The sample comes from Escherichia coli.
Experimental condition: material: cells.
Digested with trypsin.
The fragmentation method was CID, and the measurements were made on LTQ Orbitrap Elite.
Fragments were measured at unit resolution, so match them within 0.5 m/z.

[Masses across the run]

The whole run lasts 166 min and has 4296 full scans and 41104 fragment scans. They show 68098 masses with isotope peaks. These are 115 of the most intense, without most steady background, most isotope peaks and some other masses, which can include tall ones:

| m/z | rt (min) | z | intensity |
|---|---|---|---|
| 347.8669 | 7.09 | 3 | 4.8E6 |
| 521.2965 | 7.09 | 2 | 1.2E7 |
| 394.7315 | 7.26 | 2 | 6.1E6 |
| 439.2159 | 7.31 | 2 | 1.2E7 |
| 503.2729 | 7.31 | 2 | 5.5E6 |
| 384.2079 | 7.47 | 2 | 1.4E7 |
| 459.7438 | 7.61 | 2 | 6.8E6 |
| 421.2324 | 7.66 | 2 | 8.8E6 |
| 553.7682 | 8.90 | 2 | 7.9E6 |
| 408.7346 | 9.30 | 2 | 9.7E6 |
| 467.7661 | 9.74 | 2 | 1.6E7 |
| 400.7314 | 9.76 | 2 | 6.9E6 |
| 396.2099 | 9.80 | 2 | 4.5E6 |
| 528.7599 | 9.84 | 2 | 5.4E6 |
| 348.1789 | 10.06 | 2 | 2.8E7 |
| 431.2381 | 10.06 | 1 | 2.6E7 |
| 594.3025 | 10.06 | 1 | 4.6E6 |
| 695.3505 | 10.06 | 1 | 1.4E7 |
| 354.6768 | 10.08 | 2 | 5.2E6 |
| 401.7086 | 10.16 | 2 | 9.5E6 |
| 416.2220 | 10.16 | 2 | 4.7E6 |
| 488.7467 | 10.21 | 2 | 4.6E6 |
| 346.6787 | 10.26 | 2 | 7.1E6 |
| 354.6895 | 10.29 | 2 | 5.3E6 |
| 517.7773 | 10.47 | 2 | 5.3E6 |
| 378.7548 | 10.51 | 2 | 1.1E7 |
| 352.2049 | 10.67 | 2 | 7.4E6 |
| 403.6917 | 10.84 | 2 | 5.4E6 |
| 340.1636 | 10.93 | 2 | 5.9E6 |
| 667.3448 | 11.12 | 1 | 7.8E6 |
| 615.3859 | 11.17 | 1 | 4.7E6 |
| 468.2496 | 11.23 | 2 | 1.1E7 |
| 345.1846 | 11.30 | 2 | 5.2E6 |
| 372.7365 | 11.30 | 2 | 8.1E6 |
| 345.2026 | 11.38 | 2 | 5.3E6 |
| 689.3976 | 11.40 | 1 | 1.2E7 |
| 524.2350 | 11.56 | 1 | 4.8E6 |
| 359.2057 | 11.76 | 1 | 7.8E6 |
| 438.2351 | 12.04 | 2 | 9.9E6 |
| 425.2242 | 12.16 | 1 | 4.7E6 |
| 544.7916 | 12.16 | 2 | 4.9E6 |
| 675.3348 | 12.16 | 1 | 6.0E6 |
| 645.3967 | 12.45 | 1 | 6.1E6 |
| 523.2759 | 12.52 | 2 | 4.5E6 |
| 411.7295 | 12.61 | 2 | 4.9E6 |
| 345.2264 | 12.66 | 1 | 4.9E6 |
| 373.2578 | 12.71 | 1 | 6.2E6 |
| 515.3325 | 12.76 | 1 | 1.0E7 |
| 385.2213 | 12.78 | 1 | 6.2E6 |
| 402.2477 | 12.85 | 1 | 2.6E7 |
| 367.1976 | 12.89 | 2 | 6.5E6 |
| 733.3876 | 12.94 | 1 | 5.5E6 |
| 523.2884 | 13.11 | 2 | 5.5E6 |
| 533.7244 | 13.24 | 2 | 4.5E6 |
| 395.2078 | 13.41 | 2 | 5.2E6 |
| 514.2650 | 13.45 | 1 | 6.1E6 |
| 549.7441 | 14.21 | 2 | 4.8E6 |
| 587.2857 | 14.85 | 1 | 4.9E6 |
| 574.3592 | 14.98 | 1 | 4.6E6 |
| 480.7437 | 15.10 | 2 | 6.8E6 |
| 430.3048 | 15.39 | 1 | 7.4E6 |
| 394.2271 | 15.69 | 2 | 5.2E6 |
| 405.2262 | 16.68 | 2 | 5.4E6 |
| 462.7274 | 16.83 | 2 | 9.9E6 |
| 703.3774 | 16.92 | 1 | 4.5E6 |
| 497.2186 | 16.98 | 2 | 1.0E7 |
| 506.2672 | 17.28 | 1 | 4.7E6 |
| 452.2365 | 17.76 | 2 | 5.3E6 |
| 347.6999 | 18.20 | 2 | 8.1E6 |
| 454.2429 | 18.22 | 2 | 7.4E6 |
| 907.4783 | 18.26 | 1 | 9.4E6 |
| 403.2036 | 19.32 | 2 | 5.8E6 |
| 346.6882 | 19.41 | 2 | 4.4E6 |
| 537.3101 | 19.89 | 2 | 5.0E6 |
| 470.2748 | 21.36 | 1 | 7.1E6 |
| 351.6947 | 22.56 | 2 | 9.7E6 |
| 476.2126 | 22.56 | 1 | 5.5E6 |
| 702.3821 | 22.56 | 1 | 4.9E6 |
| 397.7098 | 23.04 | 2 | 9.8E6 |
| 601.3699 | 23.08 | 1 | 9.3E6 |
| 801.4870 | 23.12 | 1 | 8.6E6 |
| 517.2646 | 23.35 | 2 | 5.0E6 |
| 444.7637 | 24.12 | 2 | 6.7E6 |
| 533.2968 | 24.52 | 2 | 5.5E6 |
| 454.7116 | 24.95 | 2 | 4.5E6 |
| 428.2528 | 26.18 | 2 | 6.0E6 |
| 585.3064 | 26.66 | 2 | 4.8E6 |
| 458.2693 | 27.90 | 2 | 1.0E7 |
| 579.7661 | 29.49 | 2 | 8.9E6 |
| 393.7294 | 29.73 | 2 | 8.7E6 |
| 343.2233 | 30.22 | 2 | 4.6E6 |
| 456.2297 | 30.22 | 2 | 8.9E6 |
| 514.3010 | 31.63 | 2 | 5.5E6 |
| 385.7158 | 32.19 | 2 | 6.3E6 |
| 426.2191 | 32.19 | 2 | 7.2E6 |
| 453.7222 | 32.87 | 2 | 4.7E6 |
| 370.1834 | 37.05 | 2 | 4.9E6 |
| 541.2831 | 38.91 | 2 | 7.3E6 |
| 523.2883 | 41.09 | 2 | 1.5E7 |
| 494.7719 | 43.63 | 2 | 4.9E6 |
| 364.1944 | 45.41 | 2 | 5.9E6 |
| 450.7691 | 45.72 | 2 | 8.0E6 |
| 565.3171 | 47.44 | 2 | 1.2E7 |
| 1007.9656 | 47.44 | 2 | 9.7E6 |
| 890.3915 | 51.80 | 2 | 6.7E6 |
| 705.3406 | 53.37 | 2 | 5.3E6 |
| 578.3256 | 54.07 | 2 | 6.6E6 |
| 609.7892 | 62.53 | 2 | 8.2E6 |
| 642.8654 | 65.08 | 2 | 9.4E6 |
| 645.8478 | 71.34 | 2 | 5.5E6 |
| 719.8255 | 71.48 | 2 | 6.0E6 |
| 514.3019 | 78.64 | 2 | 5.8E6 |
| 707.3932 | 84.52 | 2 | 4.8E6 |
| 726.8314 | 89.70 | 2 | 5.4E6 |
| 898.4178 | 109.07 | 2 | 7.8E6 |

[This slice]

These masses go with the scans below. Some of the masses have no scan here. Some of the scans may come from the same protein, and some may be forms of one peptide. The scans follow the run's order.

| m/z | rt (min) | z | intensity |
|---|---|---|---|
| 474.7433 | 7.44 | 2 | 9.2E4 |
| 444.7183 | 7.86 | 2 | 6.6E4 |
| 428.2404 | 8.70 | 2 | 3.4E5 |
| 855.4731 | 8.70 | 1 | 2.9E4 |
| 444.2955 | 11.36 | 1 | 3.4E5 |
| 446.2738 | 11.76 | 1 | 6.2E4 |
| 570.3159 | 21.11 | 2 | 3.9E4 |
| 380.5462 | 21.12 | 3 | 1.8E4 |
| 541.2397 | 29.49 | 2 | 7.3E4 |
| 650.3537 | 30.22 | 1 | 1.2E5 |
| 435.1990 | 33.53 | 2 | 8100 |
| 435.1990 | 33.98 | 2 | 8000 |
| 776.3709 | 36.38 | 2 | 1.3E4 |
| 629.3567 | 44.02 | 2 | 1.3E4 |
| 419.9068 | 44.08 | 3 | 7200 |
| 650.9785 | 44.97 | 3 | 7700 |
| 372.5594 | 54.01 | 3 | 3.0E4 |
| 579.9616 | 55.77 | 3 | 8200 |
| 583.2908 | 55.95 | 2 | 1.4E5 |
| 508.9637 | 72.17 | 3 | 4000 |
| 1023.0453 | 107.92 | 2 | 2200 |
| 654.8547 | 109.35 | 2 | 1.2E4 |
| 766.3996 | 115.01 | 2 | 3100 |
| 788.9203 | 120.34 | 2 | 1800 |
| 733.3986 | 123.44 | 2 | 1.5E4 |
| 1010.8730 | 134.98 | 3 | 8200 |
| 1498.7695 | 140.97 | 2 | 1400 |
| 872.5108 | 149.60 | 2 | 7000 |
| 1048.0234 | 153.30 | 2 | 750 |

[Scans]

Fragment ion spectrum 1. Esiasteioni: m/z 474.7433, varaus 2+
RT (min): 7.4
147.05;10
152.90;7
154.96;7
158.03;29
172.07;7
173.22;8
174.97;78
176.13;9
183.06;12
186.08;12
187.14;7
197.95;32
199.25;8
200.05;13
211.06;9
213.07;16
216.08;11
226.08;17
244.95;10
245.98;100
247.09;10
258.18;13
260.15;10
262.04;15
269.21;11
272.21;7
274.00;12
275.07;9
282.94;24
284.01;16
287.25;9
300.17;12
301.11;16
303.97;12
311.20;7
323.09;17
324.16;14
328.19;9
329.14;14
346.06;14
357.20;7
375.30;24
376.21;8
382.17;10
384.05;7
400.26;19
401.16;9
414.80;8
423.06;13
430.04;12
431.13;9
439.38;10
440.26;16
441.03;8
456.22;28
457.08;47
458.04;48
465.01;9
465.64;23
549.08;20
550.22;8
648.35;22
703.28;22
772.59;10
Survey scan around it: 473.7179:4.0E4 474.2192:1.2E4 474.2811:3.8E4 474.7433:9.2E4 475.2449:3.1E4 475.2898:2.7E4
Candidate peptides:
  DGKVTSDAR (very high)
Peak assignments: 154.96 is b(2)-H2O+ | 158.03 is y(1)-NH3+ | 174.97 is y(1)+ | 245.98 is y(2)+ | 301.11 is b(3)+ | 382.17 is b(4)-H2O+ | 400.26 is b(4)+ | 465.64 is prec-H2O++ | 549.08 is y(5)+ | 550.22 is y(5)+ 13C | 648.35 is y(6)+ | 703.28 is b(7)+

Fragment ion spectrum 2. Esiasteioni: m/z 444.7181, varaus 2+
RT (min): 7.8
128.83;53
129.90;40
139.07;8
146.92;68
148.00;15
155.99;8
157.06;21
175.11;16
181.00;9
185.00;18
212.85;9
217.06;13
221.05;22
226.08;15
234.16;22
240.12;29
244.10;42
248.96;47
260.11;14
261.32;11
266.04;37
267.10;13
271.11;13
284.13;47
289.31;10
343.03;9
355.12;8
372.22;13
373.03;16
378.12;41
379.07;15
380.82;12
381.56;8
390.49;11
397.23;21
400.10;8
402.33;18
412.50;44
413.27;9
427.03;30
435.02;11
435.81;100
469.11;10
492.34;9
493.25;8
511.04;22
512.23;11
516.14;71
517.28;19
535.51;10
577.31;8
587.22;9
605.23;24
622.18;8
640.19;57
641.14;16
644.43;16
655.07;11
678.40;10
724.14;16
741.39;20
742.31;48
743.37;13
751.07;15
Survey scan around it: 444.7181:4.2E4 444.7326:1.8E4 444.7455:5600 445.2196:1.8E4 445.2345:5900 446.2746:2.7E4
Candidate peptides:
  M(ox)TENIHK (very high)
Peak assignments: 221.05 is a(2)+ | 248.96 is b(2)+ | 266.04 is y(2)-H2O+ | 284.13 is y(2)+ | 378.12 is b(3)+ | 379.07 is b(3)+ 13C | 397.23 is y(3)+ | 435.81 is prec-H2O++ | 587.22 is b(5)-H2O+ | 605.23 is b(5)+ | 640.19 is y(5)+ | 641.14 is y(5)+ 13C | 741.39 is y(6)+ | 742.31 is b(6)+ | 743.37 is b(6)+ 13C

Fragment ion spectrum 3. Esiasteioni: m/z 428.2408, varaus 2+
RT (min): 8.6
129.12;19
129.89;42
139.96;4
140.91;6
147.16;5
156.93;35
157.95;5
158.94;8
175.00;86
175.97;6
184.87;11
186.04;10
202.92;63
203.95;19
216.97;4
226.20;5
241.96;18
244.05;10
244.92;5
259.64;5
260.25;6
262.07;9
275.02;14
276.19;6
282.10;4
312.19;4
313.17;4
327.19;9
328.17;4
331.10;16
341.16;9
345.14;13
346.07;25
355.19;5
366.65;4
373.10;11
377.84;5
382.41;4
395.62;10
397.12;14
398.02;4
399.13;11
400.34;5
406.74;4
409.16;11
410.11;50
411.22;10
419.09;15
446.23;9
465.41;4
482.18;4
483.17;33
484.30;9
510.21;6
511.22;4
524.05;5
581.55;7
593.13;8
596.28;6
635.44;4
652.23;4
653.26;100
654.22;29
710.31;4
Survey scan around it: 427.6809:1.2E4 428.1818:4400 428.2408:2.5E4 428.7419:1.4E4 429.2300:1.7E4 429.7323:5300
Candidate peptides:
  TTGLHAAGK (very high)
Peak assignments: 175.00 is a(2)+ | 202.92 is b(2)+ | 241.96 is b(3)-H2O+ | 275.02 is y(3)+ | 327.19 is y(7)++ | 345.14 is a(4)+ | 346.07 is y(4)+ | 373.10 is b(4)+ | 419.09 is prec-H2O++ | 482.18 is a(5)+ | 483.17 is y(5)+ | 484.30 is y(5)+ 13C | 510.21 is b(5)+ | 596.28 is y(6)+ | 652.23 is b(7)+ | 653.26 is y(7)+ | 654.22 is y(7)+ 13C

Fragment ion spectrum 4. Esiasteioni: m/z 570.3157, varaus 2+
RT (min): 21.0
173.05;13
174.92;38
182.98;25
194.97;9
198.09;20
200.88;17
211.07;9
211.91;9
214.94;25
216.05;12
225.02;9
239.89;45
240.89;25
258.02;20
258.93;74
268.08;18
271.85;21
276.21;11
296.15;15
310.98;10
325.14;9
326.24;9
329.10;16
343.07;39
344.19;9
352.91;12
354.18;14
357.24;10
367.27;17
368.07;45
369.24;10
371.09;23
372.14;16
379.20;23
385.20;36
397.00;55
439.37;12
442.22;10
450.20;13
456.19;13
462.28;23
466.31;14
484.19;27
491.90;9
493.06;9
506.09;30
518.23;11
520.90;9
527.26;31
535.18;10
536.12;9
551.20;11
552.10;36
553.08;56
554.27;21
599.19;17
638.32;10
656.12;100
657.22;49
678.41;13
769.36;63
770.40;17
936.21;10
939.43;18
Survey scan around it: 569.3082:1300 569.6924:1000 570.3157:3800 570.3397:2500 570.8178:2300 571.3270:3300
Candidate peptides:
  VTGLIGHNGSGK (very high)
Peak assignments: 173.05 is a(2)+ | 182.98 is b(2)-H2O+ | 200.88 is b(2)+ | 239.89 is b(3)-H2O+ | 258.02 is b(3)+ | 371.09 is b(4)+ | 385.20 is y(8)++ | 456.19 is a(5)+ | 462.28 is y(5)+ | 466.31 is b(5)-H2O+ | 484.19 is b(5)+ | 520.90 is y(11)++ | 599.19 is y(6)+ | 656.12 is y(7)+ | 657.22 is y(7)+ 13C | 678.41 is b(7)+ | 769.36 is y(8)+ | 770.40 is y(8)+ 13C | 936.21 is b(10)+ | 939.43 is y(10)+

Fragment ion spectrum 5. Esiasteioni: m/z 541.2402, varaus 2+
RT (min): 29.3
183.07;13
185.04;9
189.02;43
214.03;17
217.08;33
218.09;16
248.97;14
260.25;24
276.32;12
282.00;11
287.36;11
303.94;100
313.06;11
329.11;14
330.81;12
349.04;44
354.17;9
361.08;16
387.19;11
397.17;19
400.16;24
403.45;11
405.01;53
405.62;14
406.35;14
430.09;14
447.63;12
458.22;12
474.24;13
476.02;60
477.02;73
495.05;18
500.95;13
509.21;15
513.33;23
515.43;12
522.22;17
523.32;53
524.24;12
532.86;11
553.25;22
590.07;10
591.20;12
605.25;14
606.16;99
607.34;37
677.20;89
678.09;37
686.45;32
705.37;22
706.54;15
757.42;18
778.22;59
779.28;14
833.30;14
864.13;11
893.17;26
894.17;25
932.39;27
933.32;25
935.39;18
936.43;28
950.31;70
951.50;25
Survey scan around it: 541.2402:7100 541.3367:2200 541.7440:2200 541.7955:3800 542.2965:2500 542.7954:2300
Candidate peptides:
  MGDTAEQMAK (very high)
Peak assignments: 189.02 is b(2)+ | 303.94 is b(3)+ | 349.04 is y(3)+ | 405.01 is b(4)+ | 476.02 is b(5)+ | 477.02 is y(4)+ | 606.16 is y(5)+ | 607.34 is y(5)+ 13C | 677.20 is y(6)+ | 678.09 is y(6)+ 13C | 778.22 is y(7)+ | 779.28 is y(7)+ 13C | 864.13 is b(8)+ | 893.17 is y(8)+ | 950.31 is y(9)+ | 951.50 is y(9)+ 13C

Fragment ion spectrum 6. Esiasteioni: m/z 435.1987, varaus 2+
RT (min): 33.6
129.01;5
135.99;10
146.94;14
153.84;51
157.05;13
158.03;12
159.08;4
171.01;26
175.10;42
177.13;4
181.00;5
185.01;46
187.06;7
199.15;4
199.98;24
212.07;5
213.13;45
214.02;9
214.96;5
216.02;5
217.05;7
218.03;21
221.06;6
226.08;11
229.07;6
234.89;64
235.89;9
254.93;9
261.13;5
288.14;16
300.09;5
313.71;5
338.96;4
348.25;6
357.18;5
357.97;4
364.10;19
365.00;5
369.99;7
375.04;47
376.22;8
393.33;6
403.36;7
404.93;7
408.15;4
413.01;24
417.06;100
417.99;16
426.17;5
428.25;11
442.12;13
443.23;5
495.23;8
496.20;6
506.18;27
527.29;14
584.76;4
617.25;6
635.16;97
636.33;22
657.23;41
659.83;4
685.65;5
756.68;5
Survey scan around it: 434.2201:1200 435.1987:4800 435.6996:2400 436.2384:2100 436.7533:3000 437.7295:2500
Candidate peptides:
  SM(ox)EMSLR (very high)
Peak assignments: 157.05 is y(1)-H2O+ | 175.10 is y(1)+ | 217.05 is b(2)-H2O+ | 234.89 is b(2)+ | 288.14 is y(2)+ | 357.18 is y(3)-H2O+ | 364.10 is b(3)+ | 365.00 is b(3)+ 13C | 375.04 is y(3)+ | 376.22 is y(3)+ 13C | 495.23 is b(4)+ | 506.18 is y(4)+ | 617.25 is y(5)-H2O+ | 635.16 is y(5)+ | 636.33 is y(5)+ 13C

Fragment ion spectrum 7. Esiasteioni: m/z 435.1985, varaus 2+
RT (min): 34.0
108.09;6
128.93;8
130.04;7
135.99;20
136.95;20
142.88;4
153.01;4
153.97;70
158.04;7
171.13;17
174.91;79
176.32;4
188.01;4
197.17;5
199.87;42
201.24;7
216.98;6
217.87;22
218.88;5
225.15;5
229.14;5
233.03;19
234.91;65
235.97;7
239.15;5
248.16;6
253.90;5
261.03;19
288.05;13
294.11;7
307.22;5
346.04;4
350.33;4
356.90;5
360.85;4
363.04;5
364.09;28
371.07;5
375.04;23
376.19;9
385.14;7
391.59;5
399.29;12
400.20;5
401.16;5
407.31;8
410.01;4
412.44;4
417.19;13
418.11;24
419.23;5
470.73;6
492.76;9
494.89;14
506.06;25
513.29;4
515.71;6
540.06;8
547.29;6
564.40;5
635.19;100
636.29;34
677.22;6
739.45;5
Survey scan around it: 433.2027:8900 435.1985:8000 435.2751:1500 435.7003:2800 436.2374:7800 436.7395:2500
Same precursor as scan 6 and at about the same time. Shared peaks include scan 6's b(2)+, b(3)+, b(4)+, y(1)+, y(2)+, y(3)+, y(4)+ and y(5)+.
Candidate peptides:
  SM(ox)EMSLR (very high)
Peak assignments: 174.91 is y(1)+ | 216.98 is b(2)-H2O+ | 217.87 is b(2)-NH3+ | 234.91 is b(2)+ | 288.05 is y(2)+ | 346.04 is b(3)-H2O+ | 364.09 is b(3)+ | 375.04 is y(3)+ | 494.89 is b(4)+ | 506.06 is y(4)+ | 635.19 is y(5)+ | 636.29 is y(5)+ 13C

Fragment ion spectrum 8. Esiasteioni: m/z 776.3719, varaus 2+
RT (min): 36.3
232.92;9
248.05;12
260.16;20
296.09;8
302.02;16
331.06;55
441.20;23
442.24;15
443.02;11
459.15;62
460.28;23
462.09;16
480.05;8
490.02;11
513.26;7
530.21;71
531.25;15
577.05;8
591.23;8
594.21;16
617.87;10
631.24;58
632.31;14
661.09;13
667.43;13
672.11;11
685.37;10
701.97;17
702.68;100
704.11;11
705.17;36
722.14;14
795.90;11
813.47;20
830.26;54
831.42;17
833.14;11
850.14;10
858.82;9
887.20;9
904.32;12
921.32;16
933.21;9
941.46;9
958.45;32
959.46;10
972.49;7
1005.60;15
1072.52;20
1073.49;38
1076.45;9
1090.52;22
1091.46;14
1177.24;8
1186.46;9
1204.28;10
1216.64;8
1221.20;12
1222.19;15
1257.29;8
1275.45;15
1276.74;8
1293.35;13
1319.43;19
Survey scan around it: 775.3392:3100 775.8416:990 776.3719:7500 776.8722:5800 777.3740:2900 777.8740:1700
Candidate peptides:
  MTSC(cam)NQQATAQALK (very high)
Peak assignments: 232.92 is b(2)+ | 260.16 is y(2)+ | 302.02 is b(3)-H2O+ | 331.06 is y(3)+ | 441.20 is y(4)-H2O+ | 459.15 is y(4)+ | 460.28 is y(4)+ 13C | 462.09 is b(4)-H2O+ | 480.05 is b(4)+ | 513.26 is y(5)-NH3+ | 530.21 is y(5)+ | 531.25 is y(5)+ 13C | 577.05 is b(5)-NH3+ | 594.21 is b(5)+ | 631.24 is y(6)+ | 632.31 is y(6)+ 13C | 685.37 is y(7)-NH3+ | 702.68 is y(7)+ | 704.11 is b(6)-H2O+ | 705.17 is b(6)-NH3+ | 722.14 is b(6)+ | 830.26 is y(8)+ | 831.42 is y(8)+ 13C | 833.14 is b(7)-NH3+ | 850.14 is b(7)+ | 904.32 is b(8)-NH3+ | 921.32 is b(8)+ | 941.46 is y(9)-NH3+ | 958.45 is y(9)+ | 959.46 is y(9)+ 13C | 1072.52 is y(10)+ | 1204.28 is b(11)-NH3+ | 1221.20 is b(11)+ | 1275.45 is b(12)-NH3+ | 1319.43 is y(12)+

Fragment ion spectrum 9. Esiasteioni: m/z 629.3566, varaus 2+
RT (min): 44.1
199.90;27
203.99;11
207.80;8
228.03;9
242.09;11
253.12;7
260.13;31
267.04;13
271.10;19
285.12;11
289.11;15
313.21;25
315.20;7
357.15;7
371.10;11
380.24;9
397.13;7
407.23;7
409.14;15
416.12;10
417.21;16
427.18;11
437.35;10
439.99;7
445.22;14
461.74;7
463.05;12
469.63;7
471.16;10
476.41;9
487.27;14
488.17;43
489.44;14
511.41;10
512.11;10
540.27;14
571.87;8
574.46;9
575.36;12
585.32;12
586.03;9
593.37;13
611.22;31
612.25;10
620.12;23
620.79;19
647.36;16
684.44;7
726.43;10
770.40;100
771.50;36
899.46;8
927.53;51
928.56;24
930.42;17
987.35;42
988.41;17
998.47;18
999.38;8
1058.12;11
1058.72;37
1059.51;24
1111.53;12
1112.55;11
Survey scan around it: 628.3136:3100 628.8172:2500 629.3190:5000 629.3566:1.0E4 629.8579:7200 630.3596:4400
Candidate peptides:
  AKAGC(cam)PVSQVLK (very high)
Peak assignments: 242.09 is y(2)-H2O+ | 253.12 is b(3)-H2O+ | 260.13 is y(2)+ | 271.10 is b(3)+ | 471.16 is b(5)-NH3+ | 487.27 is y(4)+ | 488.17 is b(5)+ | 684.44 is b(7)+ | 770.40 is y(7)+ | 771.50 is y(7)+ 13C | 899.46 is b(9)+ | 930.42 is y(8)+ | 987.35 is y(9)+ | 988.41 is y(9)+ 13C | 998.47 is b(10)+ | 999.38 is b(10)+ 13C | 1058.72 is y(10)+ | 1111.53 is b(11)+

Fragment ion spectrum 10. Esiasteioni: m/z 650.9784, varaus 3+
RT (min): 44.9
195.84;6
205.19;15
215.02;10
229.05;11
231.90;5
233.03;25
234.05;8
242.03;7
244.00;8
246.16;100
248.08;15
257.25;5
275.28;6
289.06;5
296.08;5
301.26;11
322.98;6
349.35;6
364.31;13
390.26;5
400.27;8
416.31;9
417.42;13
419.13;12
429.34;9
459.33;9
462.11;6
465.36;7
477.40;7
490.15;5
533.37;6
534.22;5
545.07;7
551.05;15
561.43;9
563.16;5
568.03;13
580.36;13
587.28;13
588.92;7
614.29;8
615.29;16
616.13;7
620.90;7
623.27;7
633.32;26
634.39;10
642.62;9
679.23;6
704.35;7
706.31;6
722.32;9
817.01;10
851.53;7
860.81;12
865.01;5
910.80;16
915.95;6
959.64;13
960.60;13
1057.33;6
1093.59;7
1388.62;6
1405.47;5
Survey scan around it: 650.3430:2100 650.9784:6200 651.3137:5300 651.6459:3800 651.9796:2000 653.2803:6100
Candidate peptides:
  MTSC(cam)NQQATAQALKGDAR (very high)
Peak assignments: 205.19 is a(2)+ | 215.02 is b(2)-H2O+ | 229.05 is y(2)-NH3+ | 233.03 is b(2)+ | 246.16 is y(2)+ | 400.27 is y(4)-H2O+ | 462.11 is b(4)-H2O+ | 465.36 is y(9)++ | 551.05 is y(11)++ | 615.29 is y(12)++ | 679.23 is y(13)++ | 704.35 is b(6)-H2O+ | 722.32 is b(6)+ | 910.80 is y(17)++ | 1093.59 is b(10)+ | 1388.62 is b(13)-NH3+ | 1405.47 is b(13)+

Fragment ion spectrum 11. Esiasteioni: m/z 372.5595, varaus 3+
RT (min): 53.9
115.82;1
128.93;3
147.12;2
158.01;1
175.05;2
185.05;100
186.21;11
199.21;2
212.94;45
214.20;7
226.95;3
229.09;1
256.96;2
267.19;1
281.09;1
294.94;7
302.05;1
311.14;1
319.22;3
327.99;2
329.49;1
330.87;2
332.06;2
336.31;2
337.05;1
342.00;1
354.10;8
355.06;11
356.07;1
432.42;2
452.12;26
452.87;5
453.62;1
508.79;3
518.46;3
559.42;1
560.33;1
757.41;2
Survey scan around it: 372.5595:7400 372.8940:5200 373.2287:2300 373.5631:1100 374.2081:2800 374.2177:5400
Candidate peptides:
  VIARPFIGDK (very high)
Peak assignments: 185.05 is a(2)+ | 212.94 is b(2)+ | 319.22 is y(3)+ | 452.12 is y(8)++ | 508.79 is y(9)++

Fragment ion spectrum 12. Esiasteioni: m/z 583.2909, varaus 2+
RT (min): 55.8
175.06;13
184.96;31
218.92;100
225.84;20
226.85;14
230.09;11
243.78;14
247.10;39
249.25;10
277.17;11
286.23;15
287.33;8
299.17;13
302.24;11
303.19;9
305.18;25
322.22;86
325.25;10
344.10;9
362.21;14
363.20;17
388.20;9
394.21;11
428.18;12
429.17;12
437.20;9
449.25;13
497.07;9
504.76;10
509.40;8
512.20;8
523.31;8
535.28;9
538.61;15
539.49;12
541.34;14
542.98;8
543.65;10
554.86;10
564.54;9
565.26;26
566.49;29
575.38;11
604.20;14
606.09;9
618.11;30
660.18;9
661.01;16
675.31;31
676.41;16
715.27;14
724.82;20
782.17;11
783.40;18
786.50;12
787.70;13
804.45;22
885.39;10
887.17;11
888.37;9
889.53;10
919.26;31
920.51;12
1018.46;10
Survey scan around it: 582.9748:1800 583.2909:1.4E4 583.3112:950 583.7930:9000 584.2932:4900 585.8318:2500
Candidate peptides: no confident match

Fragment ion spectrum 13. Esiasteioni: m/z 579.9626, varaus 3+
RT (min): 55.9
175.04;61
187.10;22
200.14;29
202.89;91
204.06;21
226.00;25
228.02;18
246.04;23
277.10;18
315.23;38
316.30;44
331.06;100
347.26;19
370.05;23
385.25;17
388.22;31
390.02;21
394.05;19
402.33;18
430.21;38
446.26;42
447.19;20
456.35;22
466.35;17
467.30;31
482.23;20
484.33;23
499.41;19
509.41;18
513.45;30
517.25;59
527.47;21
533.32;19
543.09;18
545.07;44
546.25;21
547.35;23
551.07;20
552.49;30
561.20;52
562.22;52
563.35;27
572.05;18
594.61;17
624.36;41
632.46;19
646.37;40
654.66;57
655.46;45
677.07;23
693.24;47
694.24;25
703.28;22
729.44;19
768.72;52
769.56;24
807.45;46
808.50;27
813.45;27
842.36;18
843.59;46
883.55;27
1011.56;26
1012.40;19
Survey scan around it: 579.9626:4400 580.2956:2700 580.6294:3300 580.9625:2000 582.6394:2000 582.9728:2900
Candidate peptides:
  MAQVSAETINPAHPGSK (high)
Peak assignments: 175.04 is a(2)+ | 331.06 is b(3)+ | 347.26 is y(7)++ | 388.22 is y(4)+ | 430.21 is b(4)+ | 466.35 is b(9)++ | 517.25 is b(5)+ | 572.05 is b(11)++ | 654.66 is y(13)++ | 693.24 is y(7)+ | 694.24 is y(7)+ 13C | 768.72 is y(15)++ | 807.45 is y(8)+ | 808.50 is y(8)+ 13C

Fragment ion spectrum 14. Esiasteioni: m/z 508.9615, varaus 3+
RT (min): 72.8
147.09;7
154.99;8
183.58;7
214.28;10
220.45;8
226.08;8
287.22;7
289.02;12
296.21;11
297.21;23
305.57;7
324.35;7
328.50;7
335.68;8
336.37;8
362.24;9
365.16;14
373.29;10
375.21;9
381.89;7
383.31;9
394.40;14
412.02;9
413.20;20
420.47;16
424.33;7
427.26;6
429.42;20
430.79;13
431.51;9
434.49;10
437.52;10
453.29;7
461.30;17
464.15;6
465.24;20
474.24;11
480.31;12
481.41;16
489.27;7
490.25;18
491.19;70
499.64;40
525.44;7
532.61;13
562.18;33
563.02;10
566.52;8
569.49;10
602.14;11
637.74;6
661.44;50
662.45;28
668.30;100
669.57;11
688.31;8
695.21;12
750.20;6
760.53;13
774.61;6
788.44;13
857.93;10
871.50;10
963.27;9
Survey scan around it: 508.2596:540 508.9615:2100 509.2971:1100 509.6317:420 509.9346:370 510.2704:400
Candidate peptides:
  KPEITVPVVTDAQK (very high)
Peak assignments: 147.09 is y(1)+ | 226.08 is b(2)+ | 383.31 is b(7)++ | 429.42 is y(8)++ | 461.30 is y(4)+ | 562.18 is y(5)+ | 563.02 is y(5)+ 13C | 569.49 is b(5)+ | 661.44 is y(6)+ | 662.45 is y(6)+ 13C | 668.30 is b(6)+ | 760.53 is y(7)+

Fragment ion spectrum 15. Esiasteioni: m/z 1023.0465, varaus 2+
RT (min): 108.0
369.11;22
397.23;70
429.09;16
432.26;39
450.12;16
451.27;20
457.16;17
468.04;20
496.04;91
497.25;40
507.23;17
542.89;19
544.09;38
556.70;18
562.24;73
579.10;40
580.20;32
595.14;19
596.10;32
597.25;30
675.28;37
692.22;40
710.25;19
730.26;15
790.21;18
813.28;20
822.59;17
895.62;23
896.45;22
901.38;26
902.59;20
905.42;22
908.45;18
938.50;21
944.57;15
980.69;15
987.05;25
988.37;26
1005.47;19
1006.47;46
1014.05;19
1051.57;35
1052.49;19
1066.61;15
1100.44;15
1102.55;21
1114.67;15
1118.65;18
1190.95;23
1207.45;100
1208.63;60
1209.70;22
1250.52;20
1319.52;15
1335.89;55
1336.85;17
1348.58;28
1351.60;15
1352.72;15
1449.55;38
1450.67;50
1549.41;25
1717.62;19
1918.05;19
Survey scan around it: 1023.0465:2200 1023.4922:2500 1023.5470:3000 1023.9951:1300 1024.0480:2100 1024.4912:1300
Candidate peptides:
  (pyro)-QGNNVTLQGVNDKVYTLAK (very high)
Peak assignments: 369.11 is a(4)+ | 397.23 is b(4)+ | 432.26 is y(4)+ | 496.04 is b(5)+ | 579.10 is b(6)-H2O+ | 595.14 is y(5)+ | 692.22 is b(7)-H2O+ | 710.25 is b(7)+ | 822.59 is y(7)+ | 895.62 is b(9)+ | 1014.05 is prec-H2O++ | 1051.57 is y(9)+ | 1052.49 is y(9)+ 13C | 1207.45 is y(11)+ | 1208.63 is y(11)+ 13C | 1335.89 is y(12)+ | 1336.85 is y(12)+ 13C | 1351.60 is b(13)+ | 1352.72 is b(13)+ 13C | 1450.67 is b(14)+

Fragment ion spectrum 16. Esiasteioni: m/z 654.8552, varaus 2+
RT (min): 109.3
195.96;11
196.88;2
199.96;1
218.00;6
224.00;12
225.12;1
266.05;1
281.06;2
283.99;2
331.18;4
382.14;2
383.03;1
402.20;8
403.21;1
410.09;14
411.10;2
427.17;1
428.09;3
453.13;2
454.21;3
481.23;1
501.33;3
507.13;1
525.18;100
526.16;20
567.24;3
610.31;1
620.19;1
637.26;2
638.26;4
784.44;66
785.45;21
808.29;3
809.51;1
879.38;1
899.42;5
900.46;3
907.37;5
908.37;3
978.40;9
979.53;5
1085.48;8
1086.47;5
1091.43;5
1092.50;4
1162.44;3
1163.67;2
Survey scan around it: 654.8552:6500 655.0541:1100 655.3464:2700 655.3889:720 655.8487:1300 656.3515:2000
Candidate peptides:
  QLGED(-h2o)PWVAIAK (moderate)
  QLGE(-h2o)DPWVAIAK (very low)
Same sequence; the site is what is uncertain.
Peak assignments, assuming the first: 218.00 is y(2)+ | 224.00 is b(2)-H2O+ | 281.06 is b(3)-H2O+ | 331.18 is y(3)+ | 402.20 is y(4)+ | 403.21 is y(4)+ 13C | 410.09 is b(4)-H2O+ | 428.09 is b(4)+ | 501.33 is y(5)+ | 507.13 is b(5)-H2O+ | 525.18 is b(5)+ | 526.16 is b(5)+ 13C | 784.44 is y(7)+ | 785.45 is y(7)+ 13C | 808.29 is b(7)+ | 907.37 is b(8)+ | 908.37 is b(8)+ 13C | 978.40 is b(9)+ | 979.53 is b(9)+ 13C | 1091.43 is b(10)+ | 1092.50 is b(10)+ 13C | 1162.44 is b(11)+

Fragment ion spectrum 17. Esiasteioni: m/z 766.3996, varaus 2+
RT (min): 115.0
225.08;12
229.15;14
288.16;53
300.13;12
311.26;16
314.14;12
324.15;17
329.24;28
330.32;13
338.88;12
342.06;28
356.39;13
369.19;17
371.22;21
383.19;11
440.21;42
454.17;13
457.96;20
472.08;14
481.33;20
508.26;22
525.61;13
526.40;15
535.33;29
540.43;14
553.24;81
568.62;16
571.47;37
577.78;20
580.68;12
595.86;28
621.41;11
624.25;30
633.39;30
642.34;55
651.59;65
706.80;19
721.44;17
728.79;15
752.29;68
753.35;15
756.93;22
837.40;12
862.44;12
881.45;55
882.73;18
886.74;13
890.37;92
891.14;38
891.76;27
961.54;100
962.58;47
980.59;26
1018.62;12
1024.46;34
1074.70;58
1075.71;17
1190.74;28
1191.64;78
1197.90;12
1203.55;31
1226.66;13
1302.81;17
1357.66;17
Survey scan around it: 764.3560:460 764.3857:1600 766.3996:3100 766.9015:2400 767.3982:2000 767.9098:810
Candidate peptides:
  GATVELAD(-h2o)GVEGYLR (moderate)
  GATVELADGVE(-h2o)GYLR (very low)
Same sequence; the site is what is uncertain.
Peak assignments, assuming the first: 288.16 is y(2)+ | 311.26 is b(4)-H2O+ | 329.24 is b(4)+ | 440.21 is b(5)-H2O+ | 481.33 is y(9)++ | 508.26 is y(4)+ | 553.24 is b(6)-H2O+ | 571.47 is b(6)+ | 624.25 is b(7)-H2O+ | 642.34 is b(7)+ | 721.44 is b(8)-H2O+ | 890.37 is y(8)+ | 961.54 is y(9)+ | 962.58 is y(9)+ 13C | 1024.46 is b(11)+ | 1074.70 is y(10)+ | 1075.71 is y(10)+ 13C | 1203.55 is y(11)+ | 1226.66 is b(13)-H2O+ | 1302.81 is y(12)+ | 1357.66 is b(14)+

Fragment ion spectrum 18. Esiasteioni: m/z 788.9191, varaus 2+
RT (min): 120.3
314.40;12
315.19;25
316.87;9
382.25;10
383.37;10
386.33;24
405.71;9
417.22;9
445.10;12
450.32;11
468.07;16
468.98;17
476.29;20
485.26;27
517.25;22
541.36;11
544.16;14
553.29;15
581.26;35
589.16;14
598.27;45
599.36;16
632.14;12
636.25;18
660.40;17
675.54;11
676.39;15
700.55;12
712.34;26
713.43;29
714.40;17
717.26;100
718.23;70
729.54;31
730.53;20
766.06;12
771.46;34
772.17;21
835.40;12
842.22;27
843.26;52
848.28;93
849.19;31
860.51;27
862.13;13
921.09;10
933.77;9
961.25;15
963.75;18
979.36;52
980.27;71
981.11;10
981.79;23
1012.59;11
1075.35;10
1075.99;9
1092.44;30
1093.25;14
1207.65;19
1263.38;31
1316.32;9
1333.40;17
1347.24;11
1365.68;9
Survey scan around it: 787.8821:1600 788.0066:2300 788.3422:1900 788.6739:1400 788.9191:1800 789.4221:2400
Candidate peptides:
  VITGNLMMPGFTAPK (very high)
Peak assignments: 315.19 is y(3)+ | 468.07 is b(5)-NH3+ | 485.26 is b(5)+ | 581.26 is b(6)-NH3+ | 598.27 is b(6)+ | 599.36 is b(6)+ 13C | 712.34 is b(7)-NH3+ | 717.26 is y(7)+ | 729.54 is b(7)+ | 842.22 is b(8)-H2O+ | 848.28 is y(8)+ | 849.19 is y(8)+ 13C | 860.51 is b(8)+ | 979.36 is y(9)+ | 1092.44 is y(10)+ | 1093.25 is y(10)+ 13C | 1263.38 is y(12)+ | 1333.40 is b(13)+

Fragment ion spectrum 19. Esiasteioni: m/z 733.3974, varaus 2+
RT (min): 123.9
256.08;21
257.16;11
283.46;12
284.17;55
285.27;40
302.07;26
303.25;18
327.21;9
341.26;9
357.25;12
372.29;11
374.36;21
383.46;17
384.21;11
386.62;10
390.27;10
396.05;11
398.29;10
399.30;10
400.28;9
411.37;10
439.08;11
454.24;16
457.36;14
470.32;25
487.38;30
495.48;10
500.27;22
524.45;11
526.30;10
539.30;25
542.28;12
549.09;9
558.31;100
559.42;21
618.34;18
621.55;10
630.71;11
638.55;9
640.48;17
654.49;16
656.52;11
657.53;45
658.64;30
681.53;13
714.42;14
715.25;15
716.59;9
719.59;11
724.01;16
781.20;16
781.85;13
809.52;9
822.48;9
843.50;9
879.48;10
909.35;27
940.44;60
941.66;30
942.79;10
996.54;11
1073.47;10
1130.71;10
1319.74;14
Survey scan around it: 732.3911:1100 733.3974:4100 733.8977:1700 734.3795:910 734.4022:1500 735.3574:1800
Candidate peptides:
  (pyro)-QLGEDPWVAIAKR (very high)
Peak assignments: 357.25 is y(3)-NH3+ | 374.36 is y(3)+ | 411.37 is b(4)+ | 470.32 is y(4)-NH3+ | 487.38 is y(4)+ | 526.30 is b(5)+ | 558.31 is y(5)+ | 559.42 is y(5)+ 13C | 621.55 is y(11)++ | 640.48 is y(6)-NH3+ | 657.53 is y(6)+ | 809.52 is b(7)+ | 843.50 is y(7)+ | 940.44 is y(8)+

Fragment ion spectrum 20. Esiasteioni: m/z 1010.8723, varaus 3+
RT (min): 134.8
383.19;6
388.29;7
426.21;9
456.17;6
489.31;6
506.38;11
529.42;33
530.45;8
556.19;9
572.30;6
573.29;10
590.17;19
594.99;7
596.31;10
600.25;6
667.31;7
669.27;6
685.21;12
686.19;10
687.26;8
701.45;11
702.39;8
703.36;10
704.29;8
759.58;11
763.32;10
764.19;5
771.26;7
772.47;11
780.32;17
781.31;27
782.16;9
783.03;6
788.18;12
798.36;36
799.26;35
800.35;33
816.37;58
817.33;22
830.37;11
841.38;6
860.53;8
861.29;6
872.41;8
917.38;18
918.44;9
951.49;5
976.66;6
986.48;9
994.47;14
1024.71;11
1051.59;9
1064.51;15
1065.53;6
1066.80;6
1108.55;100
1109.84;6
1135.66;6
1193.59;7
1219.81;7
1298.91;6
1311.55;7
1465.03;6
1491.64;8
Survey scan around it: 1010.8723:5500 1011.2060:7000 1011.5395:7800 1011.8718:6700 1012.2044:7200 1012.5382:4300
Candidate peptides:
  LLTTC(cam)NIPVPSDVRVATEFSETAPATLK (high)
Peak assignments: 529.42 is y(5)+ | 530.45 is y(5)+ 13C | 600.25 is y(6)+ | 685.21 is b(6)-H2O+ | 701.45 is y(7)+ | 703.36 is b(6)+ | 798.36 is b(7)-H2O+ | 816.37 is b(7)+ | 817.33 is b(7)+ 13C | 830.37 is y(8)+ | 917.38 is y(9)+ | 918.44 is y(9)+ 13C | 994.47 is b(9)-H2O+ | 1064.51 is y(10)+ | 1065.53 is y(10)+ 13C | 1108.55 is y(21)++ | 1193.59 is y(11)+ | 1311.55 is b(12)+

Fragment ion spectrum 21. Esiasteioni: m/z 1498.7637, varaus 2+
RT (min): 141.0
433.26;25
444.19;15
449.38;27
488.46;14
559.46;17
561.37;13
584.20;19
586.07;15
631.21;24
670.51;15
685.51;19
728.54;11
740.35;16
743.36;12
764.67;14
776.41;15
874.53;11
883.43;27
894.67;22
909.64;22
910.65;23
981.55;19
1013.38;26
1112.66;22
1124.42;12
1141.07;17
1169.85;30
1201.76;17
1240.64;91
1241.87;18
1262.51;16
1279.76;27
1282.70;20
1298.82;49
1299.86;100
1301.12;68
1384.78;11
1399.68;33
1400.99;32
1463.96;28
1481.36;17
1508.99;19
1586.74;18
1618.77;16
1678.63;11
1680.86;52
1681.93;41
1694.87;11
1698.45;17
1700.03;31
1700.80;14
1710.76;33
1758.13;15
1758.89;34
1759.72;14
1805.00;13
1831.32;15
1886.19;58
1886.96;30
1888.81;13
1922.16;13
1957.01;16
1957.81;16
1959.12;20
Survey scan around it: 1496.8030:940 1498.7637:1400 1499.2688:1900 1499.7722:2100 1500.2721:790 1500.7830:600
Candidate peptides:
  ESILAGEQVLAGAGDDATPTLLLQAEEER (high)
Peak assignments: 433.26 is y(3)+ | 743.36 is y(6)-H2O+ | 874.53 is y(7)+ | 909.64 is b(9)-H2O+ | 910.65 is b(9)-NH3+ | 1201.76 is y(10)+ | 1279.76 is b(14)-NH3+ | 1298.82 is y(11)+ | 1399.68 is y(12)+ | 1680.86 is b(18)-H2O+ | 1681.93 is b(18)-H2O+ 13C | 1758.13 is y(16)+ | 1886.19 is y(18)+ | 1957.01 is y(19)+

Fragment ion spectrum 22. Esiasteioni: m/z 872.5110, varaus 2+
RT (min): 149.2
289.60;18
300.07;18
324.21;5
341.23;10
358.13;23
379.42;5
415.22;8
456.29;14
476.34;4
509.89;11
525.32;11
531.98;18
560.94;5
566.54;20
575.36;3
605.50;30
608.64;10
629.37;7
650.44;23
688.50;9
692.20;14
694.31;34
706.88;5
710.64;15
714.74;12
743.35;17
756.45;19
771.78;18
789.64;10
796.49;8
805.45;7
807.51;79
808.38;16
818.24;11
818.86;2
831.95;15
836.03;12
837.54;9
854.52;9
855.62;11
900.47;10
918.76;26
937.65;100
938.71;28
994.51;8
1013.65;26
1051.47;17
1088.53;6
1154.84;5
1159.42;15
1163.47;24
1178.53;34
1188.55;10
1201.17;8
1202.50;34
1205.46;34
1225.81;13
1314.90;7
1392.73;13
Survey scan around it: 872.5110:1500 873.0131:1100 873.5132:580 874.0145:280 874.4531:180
Candidate peptides:
  IINPQQIPPEIAALIN (high)
Peak assignments: 324.21 is b(3)-NH3+ | 341.23 is b(3)+ | 566.54 is b(5)+ | 694.31 is b(6)+ | 743.35 is y(7)+ | 789.64 is b(7)-H2O+ | 807.51 is b(7)+ | 808.38 is b(7)+ 13C | 937.65 is y(9)+ | 938.71 is y(9)+ 13C | 1178.53 is y(11)+ | 1225.81 is b(11)-H2O+ | 1314.90 is b(12)+

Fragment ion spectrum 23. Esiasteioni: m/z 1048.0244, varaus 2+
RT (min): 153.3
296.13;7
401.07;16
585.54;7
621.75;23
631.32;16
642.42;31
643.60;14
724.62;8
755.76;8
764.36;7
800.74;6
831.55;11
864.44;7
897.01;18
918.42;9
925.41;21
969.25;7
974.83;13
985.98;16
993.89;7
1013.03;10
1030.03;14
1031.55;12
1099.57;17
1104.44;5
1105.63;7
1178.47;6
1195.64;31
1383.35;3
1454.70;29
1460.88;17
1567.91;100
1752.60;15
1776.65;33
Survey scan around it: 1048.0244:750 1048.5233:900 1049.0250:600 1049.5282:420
Candidate peptides:
  (pyro)-QC(cam)EYAAADVWYLLPITAK (high)
Peak assignments: 401.07 is b(3)+ | 642.42 is y(6)+ | 643.60 is y(6)+ 13C | 755.76 is y(7)+ | 864.44 is a(8)+ | 918.42 is y(8)+ | 1104.44 is y(9)+ | 1460.88 is y(13)+ | 1776.65 is b(15)+

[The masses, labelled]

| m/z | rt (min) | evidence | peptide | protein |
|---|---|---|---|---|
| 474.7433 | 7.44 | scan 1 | DGKVTSDAR | pgk |
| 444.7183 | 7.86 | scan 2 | M(ox)TENIHK | guaA |
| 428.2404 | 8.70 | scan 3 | TTGLHAAGK | fruK |
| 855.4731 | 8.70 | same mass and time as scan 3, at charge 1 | TTGLHAAGK | fruK |
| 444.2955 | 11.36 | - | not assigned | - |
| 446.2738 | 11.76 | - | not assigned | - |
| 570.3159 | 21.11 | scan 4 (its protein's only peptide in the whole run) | VTGLIGHNGSGK | fhuC (rests on one peptide) |
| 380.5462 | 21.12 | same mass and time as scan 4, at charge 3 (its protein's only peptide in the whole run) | VTGLIGHNGSGK | fhuC (rests on one peptide) |
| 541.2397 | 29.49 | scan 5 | MGDTAEQMAK | fadI |
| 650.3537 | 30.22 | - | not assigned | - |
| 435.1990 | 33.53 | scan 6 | SM(ox)EMSLR | tgt |
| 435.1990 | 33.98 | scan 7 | SM(ox)EMSLR | tgt |
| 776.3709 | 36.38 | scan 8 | MTSC(cam)NQQATAQALK | psiF |
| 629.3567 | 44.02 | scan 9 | AKAGC(cam)PVSQVLK | osmC |
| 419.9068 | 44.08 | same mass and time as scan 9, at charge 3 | AKAGC(cam)PVSQVLK | osmC |
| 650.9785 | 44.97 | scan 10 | MTSC(cam)NQQATAQALKGDAR | psiF |
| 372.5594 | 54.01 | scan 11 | VIARPFIGDK | deoB |
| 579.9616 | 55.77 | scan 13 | MAQVSAETINPAHPGSK | ptrA |
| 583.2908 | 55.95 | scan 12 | not assigned | - |
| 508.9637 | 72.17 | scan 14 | KPEITVPVVTDAQK | ptrA |
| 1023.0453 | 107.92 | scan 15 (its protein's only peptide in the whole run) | (pyro)-QGNNVTLQGVNDKVYTLAK | mlaB (rests on one peptide) |
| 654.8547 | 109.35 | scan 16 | QLGED(-h2o)PWVAIAK (site uncertain) | rpsA |
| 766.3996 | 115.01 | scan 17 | GATVELAD(-h2o)GVEGYLR (site uncertain) | rpsA |
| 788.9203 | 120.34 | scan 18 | VITGNLMMPGFTAPK | xylB |
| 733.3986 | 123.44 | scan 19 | (pyro)-QLGEDPWVAIAKR | rpsA |
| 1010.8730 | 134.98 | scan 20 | LLTTC(cam)NIPVPSDVRVATEFSETAPATLK | pgk |
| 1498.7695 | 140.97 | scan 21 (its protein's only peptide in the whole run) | ESILAGEQVLAGAGDDATPTLLLQAEEER | pldB (rests on one peptide) |
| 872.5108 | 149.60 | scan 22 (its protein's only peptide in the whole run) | IINPQQIPPEIAALIN | yggU (rests on one peptide) |
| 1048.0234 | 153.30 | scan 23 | (pyro)-QC(cam)EYAAADVWYLLPITAK | rnd |

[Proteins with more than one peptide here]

- Scans 1 and 20: 2 peptides of Phosphoglycerate kinase (pgk, P0A799). These scans cover residues 28-36 and 245-272 of its 387 residues.
- Scans 8 and 10: 2 peptides of Phosphate starvation-inducible protein PsiF (psiF, P0AFM4). These scans cover residues 33-50 of its 106 residues.
- Scans 13 and 14: 2 peptides of Protease 3 (ptrA, Q8X6M8). These scans cover residues 181-197 and 262-275 of its 962 residues.
- Scans 16, 17 and 19: 3 peptides of Small ribosomal subunit protein bS1 (rpsA, P0AG69). These scans cover residues 261-273 and 465-479 of its 557 residues.